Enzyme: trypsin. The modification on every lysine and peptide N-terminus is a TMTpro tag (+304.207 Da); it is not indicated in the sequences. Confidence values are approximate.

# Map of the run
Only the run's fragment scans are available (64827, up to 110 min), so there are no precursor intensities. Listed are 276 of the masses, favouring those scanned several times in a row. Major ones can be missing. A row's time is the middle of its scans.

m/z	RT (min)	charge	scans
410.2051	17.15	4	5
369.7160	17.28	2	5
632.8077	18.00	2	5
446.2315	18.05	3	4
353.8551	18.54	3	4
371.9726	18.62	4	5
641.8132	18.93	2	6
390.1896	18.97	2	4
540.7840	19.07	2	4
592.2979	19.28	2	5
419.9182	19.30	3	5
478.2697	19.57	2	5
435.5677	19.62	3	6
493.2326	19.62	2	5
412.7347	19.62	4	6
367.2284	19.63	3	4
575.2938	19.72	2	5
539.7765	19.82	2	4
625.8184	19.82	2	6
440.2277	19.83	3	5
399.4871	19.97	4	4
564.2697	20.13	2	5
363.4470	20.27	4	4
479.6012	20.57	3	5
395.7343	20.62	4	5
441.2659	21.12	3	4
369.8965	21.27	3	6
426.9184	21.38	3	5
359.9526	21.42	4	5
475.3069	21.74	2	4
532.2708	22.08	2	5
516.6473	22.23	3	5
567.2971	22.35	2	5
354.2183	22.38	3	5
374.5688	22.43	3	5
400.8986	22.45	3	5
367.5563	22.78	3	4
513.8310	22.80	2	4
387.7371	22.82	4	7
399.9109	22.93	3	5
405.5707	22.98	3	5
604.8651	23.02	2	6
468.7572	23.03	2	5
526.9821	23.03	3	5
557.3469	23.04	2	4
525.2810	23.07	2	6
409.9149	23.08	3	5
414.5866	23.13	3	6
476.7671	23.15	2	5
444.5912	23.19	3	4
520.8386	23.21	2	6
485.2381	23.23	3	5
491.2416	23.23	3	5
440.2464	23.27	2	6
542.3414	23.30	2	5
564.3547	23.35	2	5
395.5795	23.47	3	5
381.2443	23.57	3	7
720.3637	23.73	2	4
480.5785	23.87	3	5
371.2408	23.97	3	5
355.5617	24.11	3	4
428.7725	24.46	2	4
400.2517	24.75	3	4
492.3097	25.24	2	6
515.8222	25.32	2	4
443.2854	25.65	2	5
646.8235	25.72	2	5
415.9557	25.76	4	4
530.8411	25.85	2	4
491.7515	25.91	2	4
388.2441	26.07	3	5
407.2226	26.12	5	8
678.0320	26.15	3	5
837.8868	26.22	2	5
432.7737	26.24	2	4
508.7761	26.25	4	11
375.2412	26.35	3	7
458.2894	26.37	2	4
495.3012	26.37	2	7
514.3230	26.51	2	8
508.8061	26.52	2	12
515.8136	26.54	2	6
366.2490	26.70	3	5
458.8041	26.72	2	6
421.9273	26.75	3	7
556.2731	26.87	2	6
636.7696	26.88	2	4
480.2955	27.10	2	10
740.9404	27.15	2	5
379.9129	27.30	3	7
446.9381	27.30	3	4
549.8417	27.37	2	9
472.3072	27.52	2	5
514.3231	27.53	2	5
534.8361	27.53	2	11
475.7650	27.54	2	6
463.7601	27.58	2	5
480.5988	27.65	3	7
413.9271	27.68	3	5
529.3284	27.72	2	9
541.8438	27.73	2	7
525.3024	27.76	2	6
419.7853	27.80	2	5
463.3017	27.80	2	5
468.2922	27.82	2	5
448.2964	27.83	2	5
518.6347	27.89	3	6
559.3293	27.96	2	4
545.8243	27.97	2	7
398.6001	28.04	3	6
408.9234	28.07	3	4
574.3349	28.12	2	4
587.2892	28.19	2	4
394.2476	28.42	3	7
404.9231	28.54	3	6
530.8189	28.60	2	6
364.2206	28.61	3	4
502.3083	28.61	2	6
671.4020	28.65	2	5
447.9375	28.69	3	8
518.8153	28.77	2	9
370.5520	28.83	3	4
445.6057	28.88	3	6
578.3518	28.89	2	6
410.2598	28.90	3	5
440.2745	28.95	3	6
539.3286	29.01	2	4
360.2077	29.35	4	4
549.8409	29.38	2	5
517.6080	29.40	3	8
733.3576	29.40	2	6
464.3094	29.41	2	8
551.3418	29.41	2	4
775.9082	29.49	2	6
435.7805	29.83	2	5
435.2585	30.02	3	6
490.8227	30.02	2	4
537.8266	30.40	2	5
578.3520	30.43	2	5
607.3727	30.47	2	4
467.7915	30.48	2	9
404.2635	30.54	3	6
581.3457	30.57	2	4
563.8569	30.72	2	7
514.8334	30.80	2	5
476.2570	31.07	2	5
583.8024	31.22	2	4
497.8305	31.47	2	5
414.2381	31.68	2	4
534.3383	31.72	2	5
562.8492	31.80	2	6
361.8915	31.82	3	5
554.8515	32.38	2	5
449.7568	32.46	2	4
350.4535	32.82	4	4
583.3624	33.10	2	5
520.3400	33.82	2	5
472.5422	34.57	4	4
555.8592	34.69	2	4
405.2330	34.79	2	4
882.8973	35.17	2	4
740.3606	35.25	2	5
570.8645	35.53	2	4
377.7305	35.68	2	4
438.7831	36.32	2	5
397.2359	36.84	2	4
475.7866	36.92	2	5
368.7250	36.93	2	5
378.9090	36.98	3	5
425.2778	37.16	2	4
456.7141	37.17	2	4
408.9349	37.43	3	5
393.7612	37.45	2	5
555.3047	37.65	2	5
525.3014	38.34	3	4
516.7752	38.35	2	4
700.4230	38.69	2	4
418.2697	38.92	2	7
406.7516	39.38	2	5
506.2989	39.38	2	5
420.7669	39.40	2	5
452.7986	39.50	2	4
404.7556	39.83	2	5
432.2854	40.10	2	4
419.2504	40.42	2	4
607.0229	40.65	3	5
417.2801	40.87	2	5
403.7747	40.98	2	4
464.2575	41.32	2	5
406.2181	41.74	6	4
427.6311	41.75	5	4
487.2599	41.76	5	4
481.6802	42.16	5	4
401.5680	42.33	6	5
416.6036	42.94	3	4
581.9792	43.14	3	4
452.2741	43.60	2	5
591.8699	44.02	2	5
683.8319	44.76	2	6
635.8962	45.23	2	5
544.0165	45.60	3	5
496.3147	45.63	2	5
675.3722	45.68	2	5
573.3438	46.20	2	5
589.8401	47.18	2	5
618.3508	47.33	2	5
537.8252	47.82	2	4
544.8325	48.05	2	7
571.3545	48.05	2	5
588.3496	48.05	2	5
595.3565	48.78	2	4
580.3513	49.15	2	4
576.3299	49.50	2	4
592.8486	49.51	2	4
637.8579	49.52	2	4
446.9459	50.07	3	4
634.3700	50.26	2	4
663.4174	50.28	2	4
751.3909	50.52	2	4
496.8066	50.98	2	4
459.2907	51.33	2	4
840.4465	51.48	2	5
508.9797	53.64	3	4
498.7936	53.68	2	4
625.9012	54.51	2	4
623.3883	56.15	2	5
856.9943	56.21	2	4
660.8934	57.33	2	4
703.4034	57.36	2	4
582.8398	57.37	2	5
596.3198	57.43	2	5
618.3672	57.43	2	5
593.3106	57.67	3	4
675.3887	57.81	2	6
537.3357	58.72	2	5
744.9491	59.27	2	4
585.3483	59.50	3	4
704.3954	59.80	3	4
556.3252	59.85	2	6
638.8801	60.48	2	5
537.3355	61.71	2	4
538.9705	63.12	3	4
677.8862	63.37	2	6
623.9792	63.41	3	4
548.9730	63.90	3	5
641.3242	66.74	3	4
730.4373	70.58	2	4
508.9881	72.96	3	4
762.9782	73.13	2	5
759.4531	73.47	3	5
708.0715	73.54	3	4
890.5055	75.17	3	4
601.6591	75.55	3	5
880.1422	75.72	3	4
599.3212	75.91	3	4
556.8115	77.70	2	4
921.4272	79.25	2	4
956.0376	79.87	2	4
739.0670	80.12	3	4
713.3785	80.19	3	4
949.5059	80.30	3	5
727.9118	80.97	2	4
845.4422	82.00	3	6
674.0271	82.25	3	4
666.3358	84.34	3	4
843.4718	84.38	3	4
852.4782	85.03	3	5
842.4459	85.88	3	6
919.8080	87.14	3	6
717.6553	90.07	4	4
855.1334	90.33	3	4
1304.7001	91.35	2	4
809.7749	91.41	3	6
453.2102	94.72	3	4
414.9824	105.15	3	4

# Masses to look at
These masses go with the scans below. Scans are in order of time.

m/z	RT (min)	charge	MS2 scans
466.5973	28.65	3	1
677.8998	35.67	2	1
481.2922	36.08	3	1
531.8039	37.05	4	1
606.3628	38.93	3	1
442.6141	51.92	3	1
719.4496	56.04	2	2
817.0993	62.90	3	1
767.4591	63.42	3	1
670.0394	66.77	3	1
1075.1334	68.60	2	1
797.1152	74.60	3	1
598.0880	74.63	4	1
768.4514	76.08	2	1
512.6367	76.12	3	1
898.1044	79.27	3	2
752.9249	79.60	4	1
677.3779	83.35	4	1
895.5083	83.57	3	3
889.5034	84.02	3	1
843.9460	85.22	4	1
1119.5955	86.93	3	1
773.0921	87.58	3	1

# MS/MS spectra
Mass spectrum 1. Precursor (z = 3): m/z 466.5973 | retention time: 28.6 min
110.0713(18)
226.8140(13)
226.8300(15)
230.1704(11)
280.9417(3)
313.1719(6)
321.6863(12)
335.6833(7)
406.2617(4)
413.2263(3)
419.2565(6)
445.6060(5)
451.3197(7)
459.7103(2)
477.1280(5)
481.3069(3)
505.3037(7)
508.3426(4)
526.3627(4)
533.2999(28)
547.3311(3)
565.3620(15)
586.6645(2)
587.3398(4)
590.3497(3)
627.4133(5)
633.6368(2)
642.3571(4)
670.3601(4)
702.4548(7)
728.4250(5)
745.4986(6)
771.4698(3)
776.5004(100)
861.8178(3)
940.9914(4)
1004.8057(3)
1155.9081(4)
Peak labels: 451.3197: y1; 508.3426: y2; 565.3620: y3; 728.4250: y4; 419.2565: b1; 533.2999: b2; 670.3601: b3; 335.6833: b3²⁺; 505.3037: a2; 110.0713: imm(H)
Call: NNHYGGK [0.99]

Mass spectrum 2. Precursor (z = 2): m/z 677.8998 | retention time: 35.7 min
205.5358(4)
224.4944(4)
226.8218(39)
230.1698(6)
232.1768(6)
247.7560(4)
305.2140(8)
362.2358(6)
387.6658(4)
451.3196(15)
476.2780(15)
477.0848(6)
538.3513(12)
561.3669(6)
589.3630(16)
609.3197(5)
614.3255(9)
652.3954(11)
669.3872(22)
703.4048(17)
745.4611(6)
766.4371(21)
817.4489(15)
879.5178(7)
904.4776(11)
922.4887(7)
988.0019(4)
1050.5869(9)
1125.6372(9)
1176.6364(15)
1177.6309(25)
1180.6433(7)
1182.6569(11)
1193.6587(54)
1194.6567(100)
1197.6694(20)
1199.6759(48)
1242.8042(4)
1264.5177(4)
Peak labels: 451.3196: y1; 538.3513: y2; 652.3954: y3; 766.4371: y4; 879.5178: y5; 362.2358: b1; 476.2780: b2; 589.3630: b3; 703.4048: b4; 817.4489: b5; 904.4776: b6; 561.3669: a3; 669.3872: p-NH3²⁺; 305.2140: intact tag
Call: GNLNNSK [0.99]

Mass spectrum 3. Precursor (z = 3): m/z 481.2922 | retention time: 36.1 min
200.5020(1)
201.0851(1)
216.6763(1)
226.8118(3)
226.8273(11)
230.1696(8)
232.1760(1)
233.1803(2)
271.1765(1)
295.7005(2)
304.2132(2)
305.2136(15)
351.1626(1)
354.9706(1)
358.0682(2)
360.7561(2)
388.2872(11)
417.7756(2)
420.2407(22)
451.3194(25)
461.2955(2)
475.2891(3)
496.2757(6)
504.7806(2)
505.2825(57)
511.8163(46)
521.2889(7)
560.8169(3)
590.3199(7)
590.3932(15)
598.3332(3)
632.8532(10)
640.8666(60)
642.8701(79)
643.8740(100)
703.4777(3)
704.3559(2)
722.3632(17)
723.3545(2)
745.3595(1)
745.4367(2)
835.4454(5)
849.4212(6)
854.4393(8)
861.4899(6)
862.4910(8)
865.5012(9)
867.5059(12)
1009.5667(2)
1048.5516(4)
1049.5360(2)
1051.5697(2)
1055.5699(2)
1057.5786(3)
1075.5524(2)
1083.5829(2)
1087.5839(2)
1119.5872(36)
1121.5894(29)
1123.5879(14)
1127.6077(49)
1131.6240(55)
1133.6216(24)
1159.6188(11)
Peak labels: 451.3194: y1; 304.2132: y2²⁺; 360.7561: y3²⁺; 417.7756: y4²⁺; 461.2955: y5²⁺; 511.8163: y6²⁺; 420.2407: b1; 521.2889: b2; 722.3632: b4; 835.4454: b5; 496.2757: b6²⁺; 590.3932: y2-NH3; 295.7005: y2-NH3²⁺; 703.4777: y3-NH3; 704.3559: b4-H2O; 475.2891: p-H2O³⁺; 305.2136: intact tag
Call: DTSNLRK [0.99]

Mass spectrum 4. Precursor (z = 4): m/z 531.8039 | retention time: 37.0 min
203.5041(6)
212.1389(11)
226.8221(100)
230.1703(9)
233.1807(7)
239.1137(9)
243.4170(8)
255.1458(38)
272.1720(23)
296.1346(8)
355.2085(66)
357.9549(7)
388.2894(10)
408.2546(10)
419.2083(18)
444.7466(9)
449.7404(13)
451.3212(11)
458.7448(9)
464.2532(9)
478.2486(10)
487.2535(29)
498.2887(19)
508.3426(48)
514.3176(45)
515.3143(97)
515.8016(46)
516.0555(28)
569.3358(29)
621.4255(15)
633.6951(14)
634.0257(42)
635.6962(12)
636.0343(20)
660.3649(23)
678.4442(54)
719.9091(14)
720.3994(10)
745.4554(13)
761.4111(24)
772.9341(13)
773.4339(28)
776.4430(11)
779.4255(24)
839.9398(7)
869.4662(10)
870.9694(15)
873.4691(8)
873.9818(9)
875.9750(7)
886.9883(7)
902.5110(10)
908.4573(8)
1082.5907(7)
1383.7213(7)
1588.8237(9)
Peak labels: -
Call: unassigned

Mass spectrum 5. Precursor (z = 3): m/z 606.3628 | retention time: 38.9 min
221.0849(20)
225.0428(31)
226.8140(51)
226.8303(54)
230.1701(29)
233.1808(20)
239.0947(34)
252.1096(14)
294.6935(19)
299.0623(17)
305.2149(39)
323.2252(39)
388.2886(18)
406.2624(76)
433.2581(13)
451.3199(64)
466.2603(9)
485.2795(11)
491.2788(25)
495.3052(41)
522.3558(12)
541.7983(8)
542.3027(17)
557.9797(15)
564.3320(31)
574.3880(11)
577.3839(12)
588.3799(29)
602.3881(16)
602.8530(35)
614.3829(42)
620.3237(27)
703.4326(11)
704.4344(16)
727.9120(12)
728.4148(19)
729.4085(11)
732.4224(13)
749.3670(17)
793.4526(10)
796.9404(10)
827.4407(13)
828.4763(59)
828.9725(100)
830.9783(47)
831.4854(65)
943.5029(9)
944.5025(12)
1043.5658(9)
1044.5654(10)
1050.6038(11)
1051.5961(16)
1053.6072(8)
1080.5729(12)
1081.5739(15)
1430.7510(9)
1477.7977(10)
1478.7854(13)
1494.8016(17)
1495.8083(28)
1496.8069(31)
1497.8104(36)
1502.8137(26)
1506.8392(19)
Peak labels: 451.3199: y1; 614.3829: y2; 729.4085: y3; 828.4763: y4; 943.5029: y5; 1080.5729: y6; 495.3052: b3²⁺; 305.2149: intact tag; 1081.5739: y6+i
Call: KHDVDYK [0.99]

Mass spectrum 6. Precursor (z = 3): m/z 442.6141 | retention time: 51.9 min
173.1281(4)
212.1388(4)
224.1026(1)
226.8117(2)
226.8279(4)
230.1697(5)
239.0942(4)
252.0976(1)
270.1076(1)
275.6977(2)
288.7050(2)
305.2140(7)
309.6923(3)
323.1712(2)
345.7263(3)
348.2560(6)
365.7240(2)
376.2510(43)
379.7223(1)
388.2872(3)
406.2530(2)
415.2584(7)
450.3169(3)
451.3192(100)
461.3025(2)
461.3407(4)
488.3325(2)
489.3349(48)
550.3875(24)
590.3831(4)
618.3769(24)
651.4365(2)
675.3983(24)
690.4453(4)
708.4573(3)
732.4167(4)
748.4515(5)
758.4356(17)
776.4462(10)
Peak labels: 451.3192: y1; 550.3875: y2; 275.6977: y2²⁺; 651.4365: y3; 708.4573: y4; 376.2510: b1; 489.3349: b2; 618.3769: b3; 675.3983: b4; 776.4462: b5; 690.4453: y4-H2O; 345.7263: y4-H2O²⁺; 758.4356: b5-H2O; 348.2560: a1; 461.3407: a2; 590.3831: a3; 748.4515: a5; 305.2140: intact tag
Call: ALEGTVK [0.99]

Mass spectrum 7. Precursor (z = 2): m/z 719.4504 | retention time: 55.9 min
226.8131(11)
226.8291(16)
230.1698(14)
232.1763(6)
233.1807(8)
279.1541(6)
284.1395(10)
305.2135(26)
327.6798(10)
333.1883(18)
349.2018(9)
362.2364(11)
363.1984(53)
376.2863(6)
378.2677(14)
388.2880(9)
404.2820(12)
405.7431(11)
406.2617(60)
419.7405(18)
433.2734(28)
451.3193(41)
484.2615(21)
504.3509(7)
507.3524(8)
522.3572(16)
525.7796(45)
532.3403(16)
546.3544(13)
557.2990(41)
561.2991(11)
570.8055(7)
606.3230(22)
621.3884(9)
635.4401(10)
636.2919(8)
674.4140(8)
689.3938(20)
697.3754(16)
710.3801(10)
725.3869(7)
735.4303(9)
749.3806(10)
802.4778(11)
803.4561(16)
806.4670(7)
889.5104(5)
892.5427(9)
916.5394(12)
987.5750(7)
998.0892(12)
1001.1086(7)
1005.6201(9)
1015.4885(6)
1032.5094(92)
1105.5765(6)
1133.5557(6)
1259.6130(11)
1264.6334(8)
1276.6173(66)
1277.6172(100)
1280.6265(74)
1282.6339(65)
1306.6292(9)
Peak labels: 451.3193: y1; 522.3572: y2; 635.4401: y3; 892.5427: y5; 1005.6201: y6; 433.2734: b1; 546.3544: b2; 674.4140: b3; 803.4561: b4; 916.5394: b5; 987.5750: b6; 305.2135: intact tag
Call: QIQELAK [0.90]
Probable second peptide in the scan: TPWISSEASR (2+), giving 333.1883: y3; 636.2919: y6; 689.3938: b3; 749.3806: y7; 802.4778: b4; 889.5104: b5; 1032.5094: y9; 1105.5765: b7

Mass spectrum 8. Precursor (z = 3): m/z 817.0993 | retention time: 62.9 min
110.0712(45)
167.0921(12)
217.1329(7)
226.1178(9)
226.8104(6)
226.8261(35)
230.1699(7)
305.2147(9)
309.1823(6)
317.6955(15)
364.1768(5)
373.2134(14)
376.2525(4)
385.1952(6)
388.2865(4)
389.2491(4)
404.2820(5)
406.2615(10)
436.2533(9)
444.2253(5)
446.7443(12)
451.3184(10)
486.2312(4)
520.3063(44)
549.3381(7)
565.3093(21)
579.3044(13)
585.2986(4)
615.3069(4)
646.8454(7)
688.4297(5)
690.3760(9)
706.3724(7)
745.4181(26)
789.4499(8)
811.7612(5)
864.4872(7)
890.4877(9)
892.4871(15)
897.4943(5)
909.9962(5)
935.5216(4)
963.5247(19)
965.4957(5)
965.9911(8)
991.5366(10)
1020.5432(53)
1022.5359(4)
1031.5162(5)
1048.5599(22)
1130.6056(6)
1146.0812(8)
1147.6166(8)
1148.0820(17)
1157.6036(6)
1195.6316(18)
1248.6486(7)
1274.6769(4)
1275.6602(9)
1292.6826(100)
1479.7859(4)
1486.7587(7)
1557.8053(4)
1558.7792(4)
Peak labels: 389.2491: y3; 690.3760: y6; 789.4499: y7; 890.4877: y8; 991.5366: y9; 1048.5599: y10; 1195.6316: y11; 1292.6826: y12; 646.8454: y12²⁺; 1486.7587: y14; 1557.8053: y15; 965.4957: y18²⁺; 406.2615: b1; 520.3063: b2; 745.4181: b4; 892.4871: b5; 963.5247: b6; 1020.5432: b7; 1157.6036: b8; 579.3044: b8²⁺; 1274.6769: y12-H2O; 1275.6602: y12-NH3; 706.3724: y13-H2O²⁺; 864.4872: a5; 935.5216: a6; 226.1178: int. PQ; 444.2253: int. PQFA; 110.0712: imm(H); 305.2147: intact tag; 965.9911: y18²⁺+i
Call: TNPQFAGHPFGTTVTAETLR [0.99]

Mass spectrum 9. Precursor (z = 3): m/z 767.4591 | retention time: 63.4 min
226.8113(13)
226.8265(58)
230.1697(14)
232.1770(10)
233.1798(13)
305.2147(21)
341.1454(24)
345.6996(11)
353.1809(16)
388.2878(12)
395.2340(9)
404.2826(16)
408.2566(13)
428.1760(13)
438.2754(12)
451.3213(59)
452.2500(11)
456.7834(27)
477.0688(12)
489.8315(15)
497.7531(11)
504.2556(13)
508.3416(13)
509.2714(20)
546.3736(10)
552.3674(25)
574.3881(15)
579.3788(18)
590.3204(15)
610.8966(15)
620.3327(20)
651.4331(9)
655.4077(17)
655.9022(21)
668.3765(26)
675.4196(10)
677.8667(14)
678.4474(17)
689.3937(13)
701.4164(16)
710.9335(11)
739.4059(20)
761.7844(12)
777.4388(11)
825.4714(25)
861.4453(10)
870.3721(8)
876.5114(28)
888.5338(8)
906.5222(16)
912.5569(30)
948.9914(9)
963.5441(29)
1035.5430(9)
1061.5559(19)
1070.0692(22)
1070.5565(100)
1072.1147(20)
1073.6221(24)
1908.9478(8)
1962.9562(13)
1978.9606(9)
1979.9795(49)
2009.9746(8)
Peak labels: 451.3213: y1; 552.3674: y2; 651.4331: y3; 489.8315: b3²⁺; 546.3736: b4²⁺; 610.8966: b5²⁺; 675.4196: b6²⁺; 710.9335: b7²⁺; 825.4714: b9²⁺; 761.7844: p-NH3³⁺; 305.2147: intact tag
Call: KQILEEANDVTK [0.98]

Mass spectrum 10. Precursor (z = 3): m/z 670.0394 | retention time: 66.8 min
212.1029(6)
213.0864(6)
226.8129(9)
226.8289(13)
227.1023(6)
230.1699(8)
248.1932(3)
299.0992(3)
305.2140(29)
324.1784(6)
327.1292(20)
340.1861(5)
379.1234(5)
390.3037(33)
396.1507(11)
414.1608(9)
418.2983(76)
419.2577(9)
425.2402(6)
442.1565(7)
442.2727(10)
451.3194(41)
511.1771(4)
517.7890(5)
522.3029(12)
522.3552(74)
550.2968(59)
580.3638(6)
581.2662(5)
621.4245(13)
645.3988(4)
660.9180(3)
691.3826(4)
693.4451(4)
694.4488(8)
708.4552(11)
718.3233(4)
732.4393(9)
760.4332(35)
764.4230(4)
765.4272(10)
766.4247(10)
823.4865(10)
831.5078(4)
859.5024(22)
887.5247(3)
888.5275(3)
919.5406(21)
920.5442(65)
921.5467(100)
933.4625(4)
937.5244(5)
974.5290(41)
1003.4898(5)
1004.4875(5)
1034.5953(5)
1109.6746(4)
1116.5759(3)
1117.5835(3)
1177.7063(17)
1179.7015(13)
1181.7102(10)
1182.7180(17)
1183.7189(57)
Peak labels: 451.3194: y1; 522.3552: y2; 621.4245: y3; 708.4552: y4; 823.4865: y5; 937.5244: y6; 517.7890: y7²⁺; 419.2577: b2; 550.2968: b3; 760.4332: b5; 859.5024: b6; 974.5290: b7; 522.3029: a3; 732.4393: a5; 831.5078: a6; 327.1292: int. DPN; 414.1608: int. PNDS; 425.2402: int. PLVD; 442.1565: int. DPND; 305.2140: intact tag
Call: GGMPLVDPNDSVAK [0.99]

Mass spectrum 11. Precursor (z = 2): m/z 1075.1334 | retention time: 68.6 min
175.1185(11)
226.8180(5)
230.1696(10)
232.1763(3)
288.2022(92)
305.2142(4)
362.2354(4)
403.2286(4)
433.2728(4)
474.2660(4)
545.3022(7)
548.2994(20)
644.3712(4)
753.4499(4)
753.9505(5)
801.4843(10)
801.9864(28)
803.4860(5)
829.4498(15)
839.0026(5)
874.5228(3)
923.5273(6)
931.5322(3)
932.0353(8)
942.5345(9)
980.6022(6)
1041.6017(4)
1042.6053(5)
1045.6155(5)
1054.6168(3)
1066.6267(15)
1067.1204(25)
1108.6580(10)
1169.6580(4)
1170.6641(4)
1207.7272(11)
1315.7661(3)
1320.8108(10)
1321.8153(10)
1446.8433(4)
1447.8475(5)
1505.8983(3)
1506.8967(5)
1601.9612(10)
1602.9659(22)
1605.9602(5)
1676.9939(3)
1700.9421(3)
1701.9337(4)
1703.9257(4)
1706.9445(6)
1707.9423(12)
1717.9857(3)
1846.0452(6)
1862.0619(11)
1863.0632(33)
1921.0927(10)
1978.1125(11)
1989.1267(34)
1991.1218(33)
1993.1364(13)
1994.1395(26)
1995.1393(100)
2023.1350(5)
Peak labels: 175.1185: y1; 288.2022: y2; 403.2286: y3; 474.2660: y4; 545.3022: y5; 644.3712: y6; 829.4498: y8; 942.5345: y9; 1041.6017: y10; 1169.6580: y11; 1601.9612: y12; 801.4843: y12²⁺; 362.2354: b1; 433.2728: b2; 548.2994: b3; 980.6022: b4; 1108.6580: b5; 1207.7272: b6; 1320.8108: b7; 1505.8983: b9; 753.4499: b9²⁺; 1862.0619: b13; 931.5322: b13²⁺; 1066.6267: p-NH3²⁺; 305.2142: intact tag; 753.9505: b9²⁺+i; 1042.6053: y10+i; 1067.1204: p-NH3²⁺+i; 1170.6641: y11+i; 1321.8153: b7+i; 1506.8967: b9+i
Call: GADKQVIGQVAADLR [0.99]

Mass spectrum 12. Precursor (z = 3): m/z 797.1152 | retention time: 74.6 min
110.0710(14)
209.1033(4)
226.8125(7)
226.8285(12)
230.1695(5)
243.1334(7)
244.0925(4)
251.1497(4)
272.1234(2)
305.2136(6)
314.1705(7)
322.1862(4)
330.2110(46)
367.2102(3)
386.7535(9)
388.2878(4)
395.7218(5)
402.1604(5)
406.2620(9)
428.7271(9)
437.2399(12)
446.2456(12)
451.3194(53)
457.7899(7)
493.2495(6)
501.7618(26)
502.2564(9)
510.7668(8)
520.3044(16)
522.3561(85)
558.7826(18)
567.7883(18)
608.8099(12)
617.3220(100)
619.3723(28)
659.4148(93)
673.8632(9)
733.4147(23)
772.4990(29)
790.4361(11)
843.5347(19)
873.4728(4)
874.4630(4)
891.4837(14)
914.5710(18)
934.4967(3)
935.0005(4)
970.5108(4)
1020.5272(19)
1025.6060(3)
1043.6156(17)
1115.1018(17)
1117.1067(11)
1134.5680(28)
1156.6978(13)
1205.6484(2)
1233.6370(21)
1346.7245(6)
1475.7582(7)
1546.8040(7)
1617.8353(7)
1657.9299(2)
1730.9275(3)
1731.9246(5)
Peak labels: 451.3194: y1; 522.3561: y2; 659.4148: y3; 330.2110: y3²⁺; 772.4990: y4; 386.7535: y4²⁺; 843.5347: y5; 914.5710: y6; 457.7899: y6²⁺; 1043.6156: y7; 1156.6978: y8; 406.2620: b1; 520.3044: b2; 619.3723: b3; 733.4147: b4; 790.4361: b5; 891.4837: b6; 1020.5272: b7; 1134.5680: b8; 1233.6370: b9; 1346.7245: b10; 1475.7582: b11; 1546.8040: b12; 1617.8353: b13; 1730.9275: b14; 934.4967: b15²⁺; 1025.6060: y7-H2O; 873.4728: b6-H2O; 874.4630: b6-NH3; 1205.6484: a9; 209.1033: int. HA; 243.1334: int. LE; 244.0925: int. EN; 251.1497: int. IH; 272.1234: int. EAA; 314.1705: int. LEA; 322.1862: int. AIH; 402.1604: int. NGTE; 110.0710: imm(H); 305.2136: intact tag; 935.0005: b15²⁺+i; 1731.9246: b14+i
Call: TNVNGTENVLEAAIHAK [0.99]

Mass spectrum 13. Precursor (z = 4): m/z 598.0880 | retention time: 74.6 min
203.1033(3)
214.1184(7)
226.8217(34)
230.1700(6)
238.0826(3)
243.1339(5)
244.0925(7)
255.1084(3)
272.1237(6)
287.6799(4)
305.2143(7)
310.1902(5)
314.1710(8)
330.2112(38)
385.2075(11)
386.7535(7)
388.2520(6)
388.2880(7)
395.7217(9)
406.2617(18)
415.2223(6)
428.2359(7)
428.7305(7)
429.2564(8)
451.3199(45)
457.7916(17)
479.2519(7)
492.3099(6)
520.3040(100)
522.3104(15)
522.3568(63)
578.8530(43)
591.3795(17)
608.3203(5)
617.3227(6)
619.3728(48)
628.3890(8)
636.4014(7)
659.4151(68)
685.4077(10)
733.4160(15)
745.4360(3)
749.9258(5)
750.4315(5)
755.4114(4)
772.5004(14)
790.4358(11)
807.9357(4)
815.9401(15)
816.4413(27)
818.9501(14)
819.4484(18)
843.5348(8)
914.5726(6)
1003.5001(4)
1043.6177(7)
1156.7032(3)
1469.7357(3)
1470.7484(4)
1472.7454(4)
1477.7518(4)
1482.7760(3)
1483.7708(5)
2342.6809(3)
Same neutral mass as scan 12, in a different charge state and at about the same time. Shared peaks include scan 12's y3²⁺, y4, y4²⁺, y5, y6, y6²⁺, y7 and y8.
Peak labels: 451.3199: y1; 522.3568: y2; 659.4151: y3; 330.2112: y3²⁺; 772.5004: y4; 386.7535: y4²⁺; 843.5348: y5; 914.5726: y6; 457.7916: y6²⁺; 1043.6177: y7; 522.3104: y7²⁺; 1156.7032: y8; 578.8530: y8²⁺; 628.3890: y9²⁺; 685.4077: y10²⁺; 749.9258: y11²⁺; 406.2617: b1; 520.3040: b2; 619.3728: b3; 733.4160: b4; 790.4358: b5; 1003.5001: b7-NH3; 492.3099: a2; 591.3795: a3; 214.1184: int. NV; 243.1339: int. LE; 244.0925: int. EN; 272.1237: int. EAA; 314.1710: int. LEA; 385.2075: int. LEAA; 305.2143: intact tag; 750.4315: y11²⁺+i
Call: TNVNGTENVLEAAIHAK [0.99]

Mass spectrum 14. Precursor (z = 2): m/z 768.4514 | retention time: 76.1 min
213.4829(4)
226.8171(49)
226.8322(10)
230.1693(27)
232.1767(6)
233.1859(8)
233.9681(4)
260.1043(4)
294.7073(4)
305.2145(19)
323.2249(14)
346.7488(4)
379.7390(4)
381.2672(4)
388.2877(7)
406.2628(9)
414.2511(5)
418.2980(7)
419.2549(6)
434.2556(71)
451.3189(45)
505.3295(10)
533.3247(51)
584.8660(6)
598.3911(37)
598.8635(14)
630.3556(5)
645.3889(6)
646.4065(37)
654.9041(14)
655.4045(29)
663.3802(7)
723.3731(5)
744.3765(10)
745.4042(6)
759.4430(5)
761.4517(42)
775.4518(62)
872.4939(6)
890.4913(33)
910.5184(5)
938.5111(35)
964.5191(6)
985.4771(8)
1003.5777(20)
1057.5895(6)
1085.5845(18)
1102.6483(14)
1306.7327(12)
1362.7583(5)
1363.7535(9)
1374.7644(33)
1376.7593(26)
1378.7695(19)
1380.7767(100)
Peak labels: 451.3189: y1; 598.3911: y2; 761.4517: y3; 890.4913: y4; 1003.5777: y5; 1102.6483: y6; 434.2556: b1; 533.3247: b2; 646.4065: b3; 775.4518: b4; 938.5111: b5; 1085.5845: b6; 872.4939: y4-H2O; 406.2628: a1; 505.3295: a2; 910.5184: a5; 1057.5895: a6; 759.4430: p-H2O²⁺; 305.2145: intact tag
Call: EVIEYFK [0.99]

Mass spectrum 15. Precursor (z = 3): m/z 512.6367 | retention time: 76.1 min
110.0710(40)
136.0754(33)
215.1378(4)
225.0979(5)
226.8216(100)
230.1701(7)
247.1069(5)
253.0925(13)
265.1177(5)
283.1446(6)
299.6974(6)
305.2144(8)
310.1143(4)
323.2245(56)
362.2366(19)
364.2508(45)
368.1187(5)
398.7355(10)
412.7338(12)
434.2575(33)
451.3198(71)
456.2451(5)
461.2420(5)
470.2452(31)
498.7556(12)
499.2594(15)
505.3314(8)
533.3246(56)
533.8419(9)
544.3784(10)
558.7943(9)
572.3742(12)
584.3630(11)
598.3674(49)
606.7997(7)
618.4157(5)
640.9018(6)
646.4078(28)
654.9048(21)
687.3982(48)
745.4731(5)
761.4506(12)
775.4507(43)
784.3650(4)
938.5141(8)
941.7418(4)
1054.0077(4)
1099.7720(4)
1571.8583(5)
Same neutral mass as scan 14, in a different charge state and at about the same time. Shared peaks include that scan's b1, b2, b3, b4, b5, y1 and y3.
Peak labels: 451.3198: y1; 299.6974: y2²⁺; 761.4506: y3; 434.2575: b1; 533.3246: b2; 646.4078: b3; 775.4507: b4; 938.5141: b5; 505.3314: a2; 618.4157: a3; 136.0754: imm(Y); 305.2144: intact tag
Call: EVIEYFK [0.99]

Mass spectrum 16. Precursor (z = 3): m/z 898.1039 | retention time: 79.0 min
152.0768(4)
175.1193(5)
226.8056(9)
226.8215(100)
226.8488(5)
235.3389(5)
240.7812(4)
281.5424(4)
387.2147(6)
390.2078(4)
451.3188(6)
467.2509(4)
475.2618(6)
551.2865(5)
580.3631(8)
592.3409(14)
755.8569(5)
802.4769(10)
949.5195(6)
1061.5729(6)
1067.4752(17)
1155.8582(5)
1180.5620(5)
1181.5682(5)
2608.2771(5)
Peak labels: 175.1193: y1; 390.2078: y3; 1067.4752: y9; 1180.5620: y10; 592.3409: b2; 802.4769: b4; 949.5195: b5; 1181.5682: y10+i
Call: WTPIM(+15.99)STVM(+15.99)EIGYDNVESQR [0.90]

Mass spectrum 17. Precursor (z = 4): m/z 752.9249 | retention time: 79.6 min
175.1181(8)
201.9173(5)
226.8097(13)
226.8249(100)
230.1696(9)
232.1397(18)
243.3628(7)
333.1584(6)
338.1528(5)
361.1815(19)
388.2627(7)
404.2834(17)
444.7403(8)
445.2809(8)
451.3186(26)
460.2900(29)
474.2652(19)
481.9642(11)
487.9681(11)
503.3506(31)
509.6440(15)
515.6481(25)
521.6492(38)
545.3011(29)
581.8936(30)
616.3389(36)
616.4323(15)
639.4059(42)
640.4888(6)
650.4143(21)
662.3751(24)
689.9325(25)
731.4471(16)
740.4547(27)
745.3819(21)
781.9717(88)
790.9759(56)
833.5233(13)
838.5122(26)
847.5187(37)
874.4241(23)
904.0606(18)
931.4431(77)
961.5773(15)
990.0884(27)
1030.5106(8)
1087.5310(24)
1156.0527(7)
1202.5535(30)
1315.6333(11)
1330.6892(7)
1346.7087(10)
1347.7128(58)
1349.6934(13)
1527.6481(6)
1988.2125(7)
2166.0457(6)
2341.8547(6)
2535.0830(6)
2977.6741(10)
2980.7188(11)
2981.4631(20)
Peak labels: 175.1181: y1; 232.1397: y2; 361.1815: y3; 474.2652: y4; 545.3011: y5; 616.3389: y6; 745.3819: y7; 874.4241: y8; 931.4431: y9; 1030.5106: y10; 1087.5310: y11; 1202.5535: y12; 1315.6333: y13; 404.2834: b1; 503.3506: b2; 616.4323: b3; 581.8936: b5²⁺; 639.4059: b6²⁺; 689.9325: b7²⁺; 740.4547: b8²⁺; 790.9759: b9²⁺; 847.5187: b10²⁺; 904.0606: b11²⁺; 961.5773: b12²⁺; 990.0884: b13²⁺; 731.4471: b8-H2O²⁺; 781.9717: b9-H2O²⁺; 838.5122: b10-H2O²⁺; 662.3751: int. NKD
Call: VVINKDTTTIIDGVGEEAAIQ(+0.98)GR [0.99]

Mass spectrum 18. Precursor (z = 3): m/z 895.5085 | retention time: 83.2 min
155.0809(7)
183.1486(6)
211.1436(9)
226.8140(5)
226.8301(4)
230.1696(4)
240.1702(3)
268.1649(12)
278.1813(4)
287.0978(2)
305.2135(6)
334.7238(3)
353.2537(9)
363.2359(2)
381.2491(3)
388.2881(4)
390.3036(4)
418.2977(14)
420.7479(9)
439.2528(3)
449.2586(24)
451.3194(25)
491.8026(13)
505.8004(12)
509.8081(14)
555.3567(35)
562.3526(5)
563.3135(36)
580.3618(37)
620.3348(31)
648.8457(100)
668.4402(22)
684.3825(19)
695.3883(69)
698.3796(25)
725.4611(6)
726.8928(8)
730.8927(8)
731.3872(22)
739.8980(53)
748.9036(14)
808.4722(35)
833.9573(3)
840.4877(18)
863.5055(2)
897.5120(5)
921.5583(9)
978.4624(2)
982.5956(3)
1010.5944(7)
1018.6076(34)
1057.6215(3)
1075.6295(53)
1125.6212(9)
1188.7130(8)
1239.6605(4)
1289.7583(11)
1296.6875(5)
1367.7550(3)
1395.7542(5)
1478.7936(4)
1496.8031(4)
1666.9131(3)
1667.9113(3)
Peak labels: 451.3194: y1; 580.3618: y2; 695.3883: y3; 808.4722: y4; 921.5583: y5; 1018.6076: y6; 509.8081: y6²⁺; 1075.6295: y7; 1188.7130: y8; 1289.7583: y9; 418.2977: b1; 555.3567: b2; 278.1813: b2²⁺; 668.4402: b3; 334.7238: b3²⁺; 725.4611: b4; 363.2359: b4²⁺; 840.4877: b5; 420.7479: b5²⁺; 897.5120: b6; 449.2586: b6²⁺; 1010.5944: b7; 505.8004: b7²⁺; 1125.6212: b8; 563.3135: b8²⁺; 1239.6605: b9; 620.3348: b9²⁺; 1296.6875: b10; 648.8457: b10²⁺; 1395.7542: b11; 698.3796: b11²⁺; 1496.8031: b12; 748.9036: b12²⁺; 1666.9131: b14; 833.9573: b14²⁺; 562.3526: y2-H2O; 1057.6215: y7-H2O; 1478.7936: b12-H2O; 739.8980: b12-H2O²⁺; 390.3036: a1; 982.5956: a7; 1367.7550: a11; 155.0809: int. GP; 183.1486: int. PL-CO; 211.1436: int. PL; 268.1649: int. IGP; 287.0978: int. DNG; 381.2491: int. IGPL; 439.2528: int. PLID; 305.2135: intact tag; 1667.9113: b14+i
Call: LHIGDGLDNGVTIGPLIDEK [0.99]

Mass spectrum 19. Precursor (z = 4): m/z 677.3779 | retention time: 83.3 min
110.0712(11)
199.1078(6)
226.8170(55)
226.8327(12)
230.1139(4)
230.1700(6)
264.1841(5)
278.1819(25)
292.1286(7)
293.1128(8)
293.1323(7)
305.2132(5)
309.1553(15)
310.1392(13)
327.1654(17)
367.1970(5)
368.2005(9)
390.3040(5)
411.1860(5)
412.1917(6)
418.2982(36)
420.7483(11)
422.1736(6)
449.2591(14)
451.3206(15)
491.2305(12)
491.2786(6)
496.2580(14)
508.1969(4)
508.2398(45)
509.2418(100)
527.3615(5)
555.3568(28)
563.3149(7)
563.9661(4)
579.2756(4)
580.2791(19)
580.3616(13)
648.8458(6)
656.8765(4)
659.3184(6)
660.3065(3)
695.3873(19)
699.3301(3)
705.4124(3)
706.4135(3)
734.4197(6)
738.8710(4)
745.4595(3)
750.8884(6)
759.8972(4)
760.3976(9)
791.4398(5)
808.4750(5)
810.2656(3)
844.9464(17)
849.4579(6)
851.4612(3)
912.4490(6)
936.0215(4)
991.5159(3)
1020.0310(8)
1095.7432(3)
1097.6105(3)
Peak labels: -
Call: not identified

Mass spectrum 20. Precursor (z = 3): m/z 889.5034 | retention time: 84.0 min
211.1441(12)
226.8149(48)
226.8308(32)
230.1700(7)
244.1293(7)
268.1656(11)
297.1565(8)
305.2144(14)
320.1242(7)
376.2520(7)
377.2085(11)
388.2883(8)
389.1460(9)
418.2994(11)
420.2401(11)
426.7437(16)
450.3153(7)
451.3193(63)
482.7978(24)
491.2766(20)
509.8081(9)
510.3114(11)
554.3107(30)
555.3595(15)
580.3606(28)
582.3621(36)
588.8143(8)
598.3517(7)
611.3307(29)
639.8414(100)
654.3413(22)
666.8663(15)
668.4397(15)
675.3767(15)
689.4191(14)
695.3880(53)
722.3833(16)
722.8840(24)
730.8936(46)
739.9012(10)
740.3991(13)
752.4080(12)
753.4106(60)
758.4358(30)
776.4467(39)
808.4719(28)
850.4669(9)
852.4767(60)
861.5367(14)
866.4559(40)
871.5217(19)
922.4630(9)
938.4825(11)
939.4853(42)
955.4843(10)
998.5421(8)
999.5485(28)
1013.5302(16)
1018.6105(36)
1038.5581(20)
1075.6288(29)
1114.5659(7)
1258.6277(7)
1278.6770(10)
Peak labels: 451.3193: y1; 580.3606: y2; 695.3880: y3; 808.4719: y4; 1018.6105: y6; 509.8081: y6²⁺; 1075.6288: y7; 418.2994: b1; 555.3595: b2; 668.4397: b3; 554.3107: b8²⁺; 611.3307: b9²⁺; 1278.6770: b10; 639.8414: b10²⁺; 739.9012: b12²⁺; 730.8936: b12-H2O²⁺; 268.1656: int. IGP; 305.2144: intact tag; 510.3114: y6²⁺+i; 740.3991: b12²⁺+i
Call: LHIGD(-18.01)GLDNGVTIGPLIDEK [0.45]; LHIGDGLD(-18.01)NGVTIGPLIDEK [0.45]; none of these [0.10]
Same sequence; the site is what is uncertain.

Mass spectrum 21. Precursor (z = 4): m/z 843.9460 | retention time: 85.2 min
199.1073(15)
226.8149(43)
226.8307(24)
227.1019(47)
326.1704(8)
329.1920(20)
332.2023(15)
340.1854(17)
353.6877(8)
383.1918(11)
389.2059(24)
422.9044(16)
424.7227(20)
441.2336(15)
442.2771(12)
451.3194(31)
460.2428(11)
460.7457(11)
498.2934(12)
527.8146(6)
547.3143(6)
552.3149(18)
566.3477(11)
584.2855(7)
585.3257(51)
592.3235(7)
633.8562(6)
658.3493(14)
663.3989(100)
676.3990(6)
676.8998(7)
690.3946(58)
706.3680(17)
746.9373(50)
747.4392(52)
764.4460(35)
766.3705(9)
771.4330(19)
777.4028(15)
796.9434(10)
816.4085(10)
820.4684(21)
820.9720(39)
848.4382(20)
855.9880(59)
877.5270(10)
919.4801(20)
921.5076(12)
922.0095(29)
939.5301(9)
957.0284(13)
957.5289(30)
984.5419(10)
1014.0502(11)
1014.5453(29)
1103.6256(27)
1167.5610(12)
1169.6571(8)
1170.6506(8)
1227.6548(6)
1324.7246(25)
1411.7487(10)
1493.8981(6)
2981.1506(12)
Peak labels: 329.1920: y3; 442.2771: y4; 658.3493: y6; 771.4330: y7; 984.5419: y9; 1170.6506: y11; 1227.6548: y12; 1324.7246: y13; 1411.7487: y14; 592.3235: b3; 706.3680: b4; 777.4028: b5; 848.4382: b6; 919.4801: b7; 1167.5610: b9
Call: SAENAAAM(+15.99)TPEVGVVTLSPGSVNVLSELPGR [0.99]

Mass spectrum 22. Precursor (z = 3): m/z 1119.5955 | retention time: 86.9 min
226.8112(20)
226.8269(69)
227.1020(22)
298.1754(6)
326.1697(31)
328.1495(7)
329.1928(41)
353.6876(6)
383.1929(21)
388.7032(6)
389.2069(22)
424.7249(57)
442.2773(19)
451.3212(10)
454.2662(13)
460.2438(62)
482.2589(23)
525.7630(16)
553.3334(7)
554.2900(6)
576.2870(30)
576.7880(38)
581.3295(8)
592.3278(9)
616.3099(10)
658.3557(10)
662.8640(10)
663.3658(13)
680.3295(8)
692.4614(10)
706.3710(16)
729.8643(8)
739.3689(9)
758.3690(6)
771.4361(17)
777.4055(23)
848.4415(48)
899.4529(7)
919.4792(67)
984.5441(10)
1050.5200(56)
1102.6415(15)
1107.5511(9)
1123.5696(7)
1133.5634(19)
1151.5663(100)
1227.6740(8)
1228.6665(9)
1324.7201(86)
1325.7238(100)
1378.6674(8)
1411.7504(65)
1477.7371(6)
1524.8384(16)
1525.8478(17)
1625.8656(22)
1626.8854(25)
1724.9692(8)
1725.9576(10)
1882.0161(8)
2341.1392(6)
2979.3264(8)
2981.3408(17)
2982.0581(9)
Against scan 21, the neutral mass is about 15.99 Da lighter. Recurring here: that scan's y3, y4, y6, y7, y9, y12, y13 and y14. Moved by the same mass: scan 21's b9 to 1151.5663.
Peak labels: 329.1928: y3; 442.2773: y4; 658.3557: y6; 771.4361: y7; 984.5441: y9; 1227.6740: y12; 1324.7201: y13; 662.8640: y13²⁺; 1411.7504: y14; 1524.8384: y15; 592.3278: b3; 706.3710: b4; 777.4055: b5; 848.4415: b6; 919.4792: b7; 1050.5200: b8; 1151.5663: b9; 554.2900: y5-NH3; 1133.5634: b9-H2O; 1123.5696: a9; 227.1020: int. PE; 298.1754: int. LSP; 326.1697: int. PEV; 328.1495: int. TPE; 383.1929: int. PEVG; 482.2589: int. PEVGV; 581.3295: int. PEVGVV; 663.3658: y13²⁺+i; 1228.6665: y12+i; 1325.7238: y13+i; 1525.8478: y15+i
Call: SAENAAAMTPEVGVVTLSPGSVNVLSELPGR [0.99]

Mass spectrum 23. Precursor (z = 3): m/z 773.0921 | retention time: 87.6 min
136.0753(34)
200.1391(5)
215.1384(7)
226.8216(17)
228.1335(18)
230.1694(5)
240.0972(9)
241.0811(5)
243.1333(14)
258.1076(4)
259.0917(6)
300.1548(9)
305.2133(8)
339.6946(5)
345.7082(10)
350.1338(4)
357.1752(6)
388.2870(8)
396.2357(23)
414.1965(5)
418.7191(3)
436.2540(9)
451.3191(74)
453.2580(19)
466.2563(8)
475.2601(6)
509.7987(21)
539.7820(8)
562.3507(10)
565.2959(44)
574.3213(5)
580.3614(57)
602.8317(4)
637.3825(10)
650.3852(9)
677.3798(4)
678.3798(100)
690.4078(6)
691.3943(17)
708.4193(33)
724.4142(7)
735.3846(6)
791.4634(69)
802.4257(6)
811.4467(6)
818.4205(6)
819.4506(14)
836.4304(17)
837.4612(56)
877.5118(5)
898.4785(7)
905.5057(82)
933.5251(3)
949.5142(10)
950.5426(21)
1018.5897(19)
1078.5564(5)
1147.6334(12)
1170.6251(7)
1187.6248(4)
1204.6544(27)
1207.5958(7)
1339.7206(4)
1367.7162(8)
Peak labels: 451.3191: y1; 580.3614: y2; 708.4193: y3; 837.4612: y4; 950.5426: y5; 1170.6251: y7; 436.2540: b1; 565.2959: b2; 678.3798: b3; 791.4634: b4; 905.5057: b5; 1018.5897: b6; 1147.6334: b7; 1204.6544: b8; 1367.7162: b9; 562.3507: y2-H2O; 690.4078: y3-H2O; 691.3943: y3-NH3; 345.7082: y3-H2O²⁺; 819.4506: y4-H2O; 933.5251: y5-NH3; 811.4467: y11-H2O²⁺; 1187.6248: b8-NH3; 650.3852: a3; 877.5118: a5; 1339.7206: a9; 200.1391: int. IN-CO; 215.1384: int. EI-CO; 228.1335: int. IN; 240.0972: int. EQ-H2O; 243.1333: int. EI; 258.1076: int. EQ; 300.1548: int. LEG; 350.1338: int. EGY; 357.1752: int. NLE; 414.1965: int. NLEG; 136.0753: imm(Y); 305.2133: intact tag
Call: MEIINLEGYIEQEK [0.99]

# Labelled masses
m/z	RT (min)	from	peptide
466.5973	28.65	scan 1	NNHYGGK
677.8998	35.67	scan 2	GNLNNSK
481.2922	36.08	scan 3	DTSNLRK
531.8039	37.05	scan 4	not assigned
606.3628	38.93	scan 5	KHDVDYK
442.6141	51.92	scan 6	ALEGTVK
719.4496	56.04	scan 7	QIQELAK
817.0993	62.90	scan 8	TNPQFAGHPFGTTVTAETLR
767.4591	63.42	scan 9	KQILEEANDVTK
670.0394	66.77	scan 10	GGMPLVDPNDSVAK
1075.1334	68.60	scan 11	GADKQVIGQVAADLR
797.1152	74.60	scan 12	TNVNGTENVLEAAIHAK
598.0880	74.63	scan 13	TNVNGTENVLEAAIHAK
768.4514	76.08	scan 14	EVIEYFK
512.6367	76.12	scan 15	EVIEYFK
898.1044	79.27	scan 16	WTPIM(+15.99)STVM(+15.99)EIGYDNVESQR
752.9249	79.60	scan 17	VVINKDTTTIIDGVGEEAAIQ(+0.98)GR
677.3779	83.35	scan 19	not assigned
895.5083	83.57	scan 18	LHIGDGLDNGVTIGPLIDEK
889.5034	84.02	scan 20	LHIGD(-18.01)GLDNGVTIGPLIDEK (site uncertain)
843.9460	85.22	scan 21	SAENAAAM(+15.99)TPEVGVVTLSPGSVNVLSELPGR
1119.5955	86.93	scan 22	SAENAAAMTPEVGVVTLSPGSVNVLSELPGR
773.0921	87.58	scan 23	MEIINLEGYIEQEK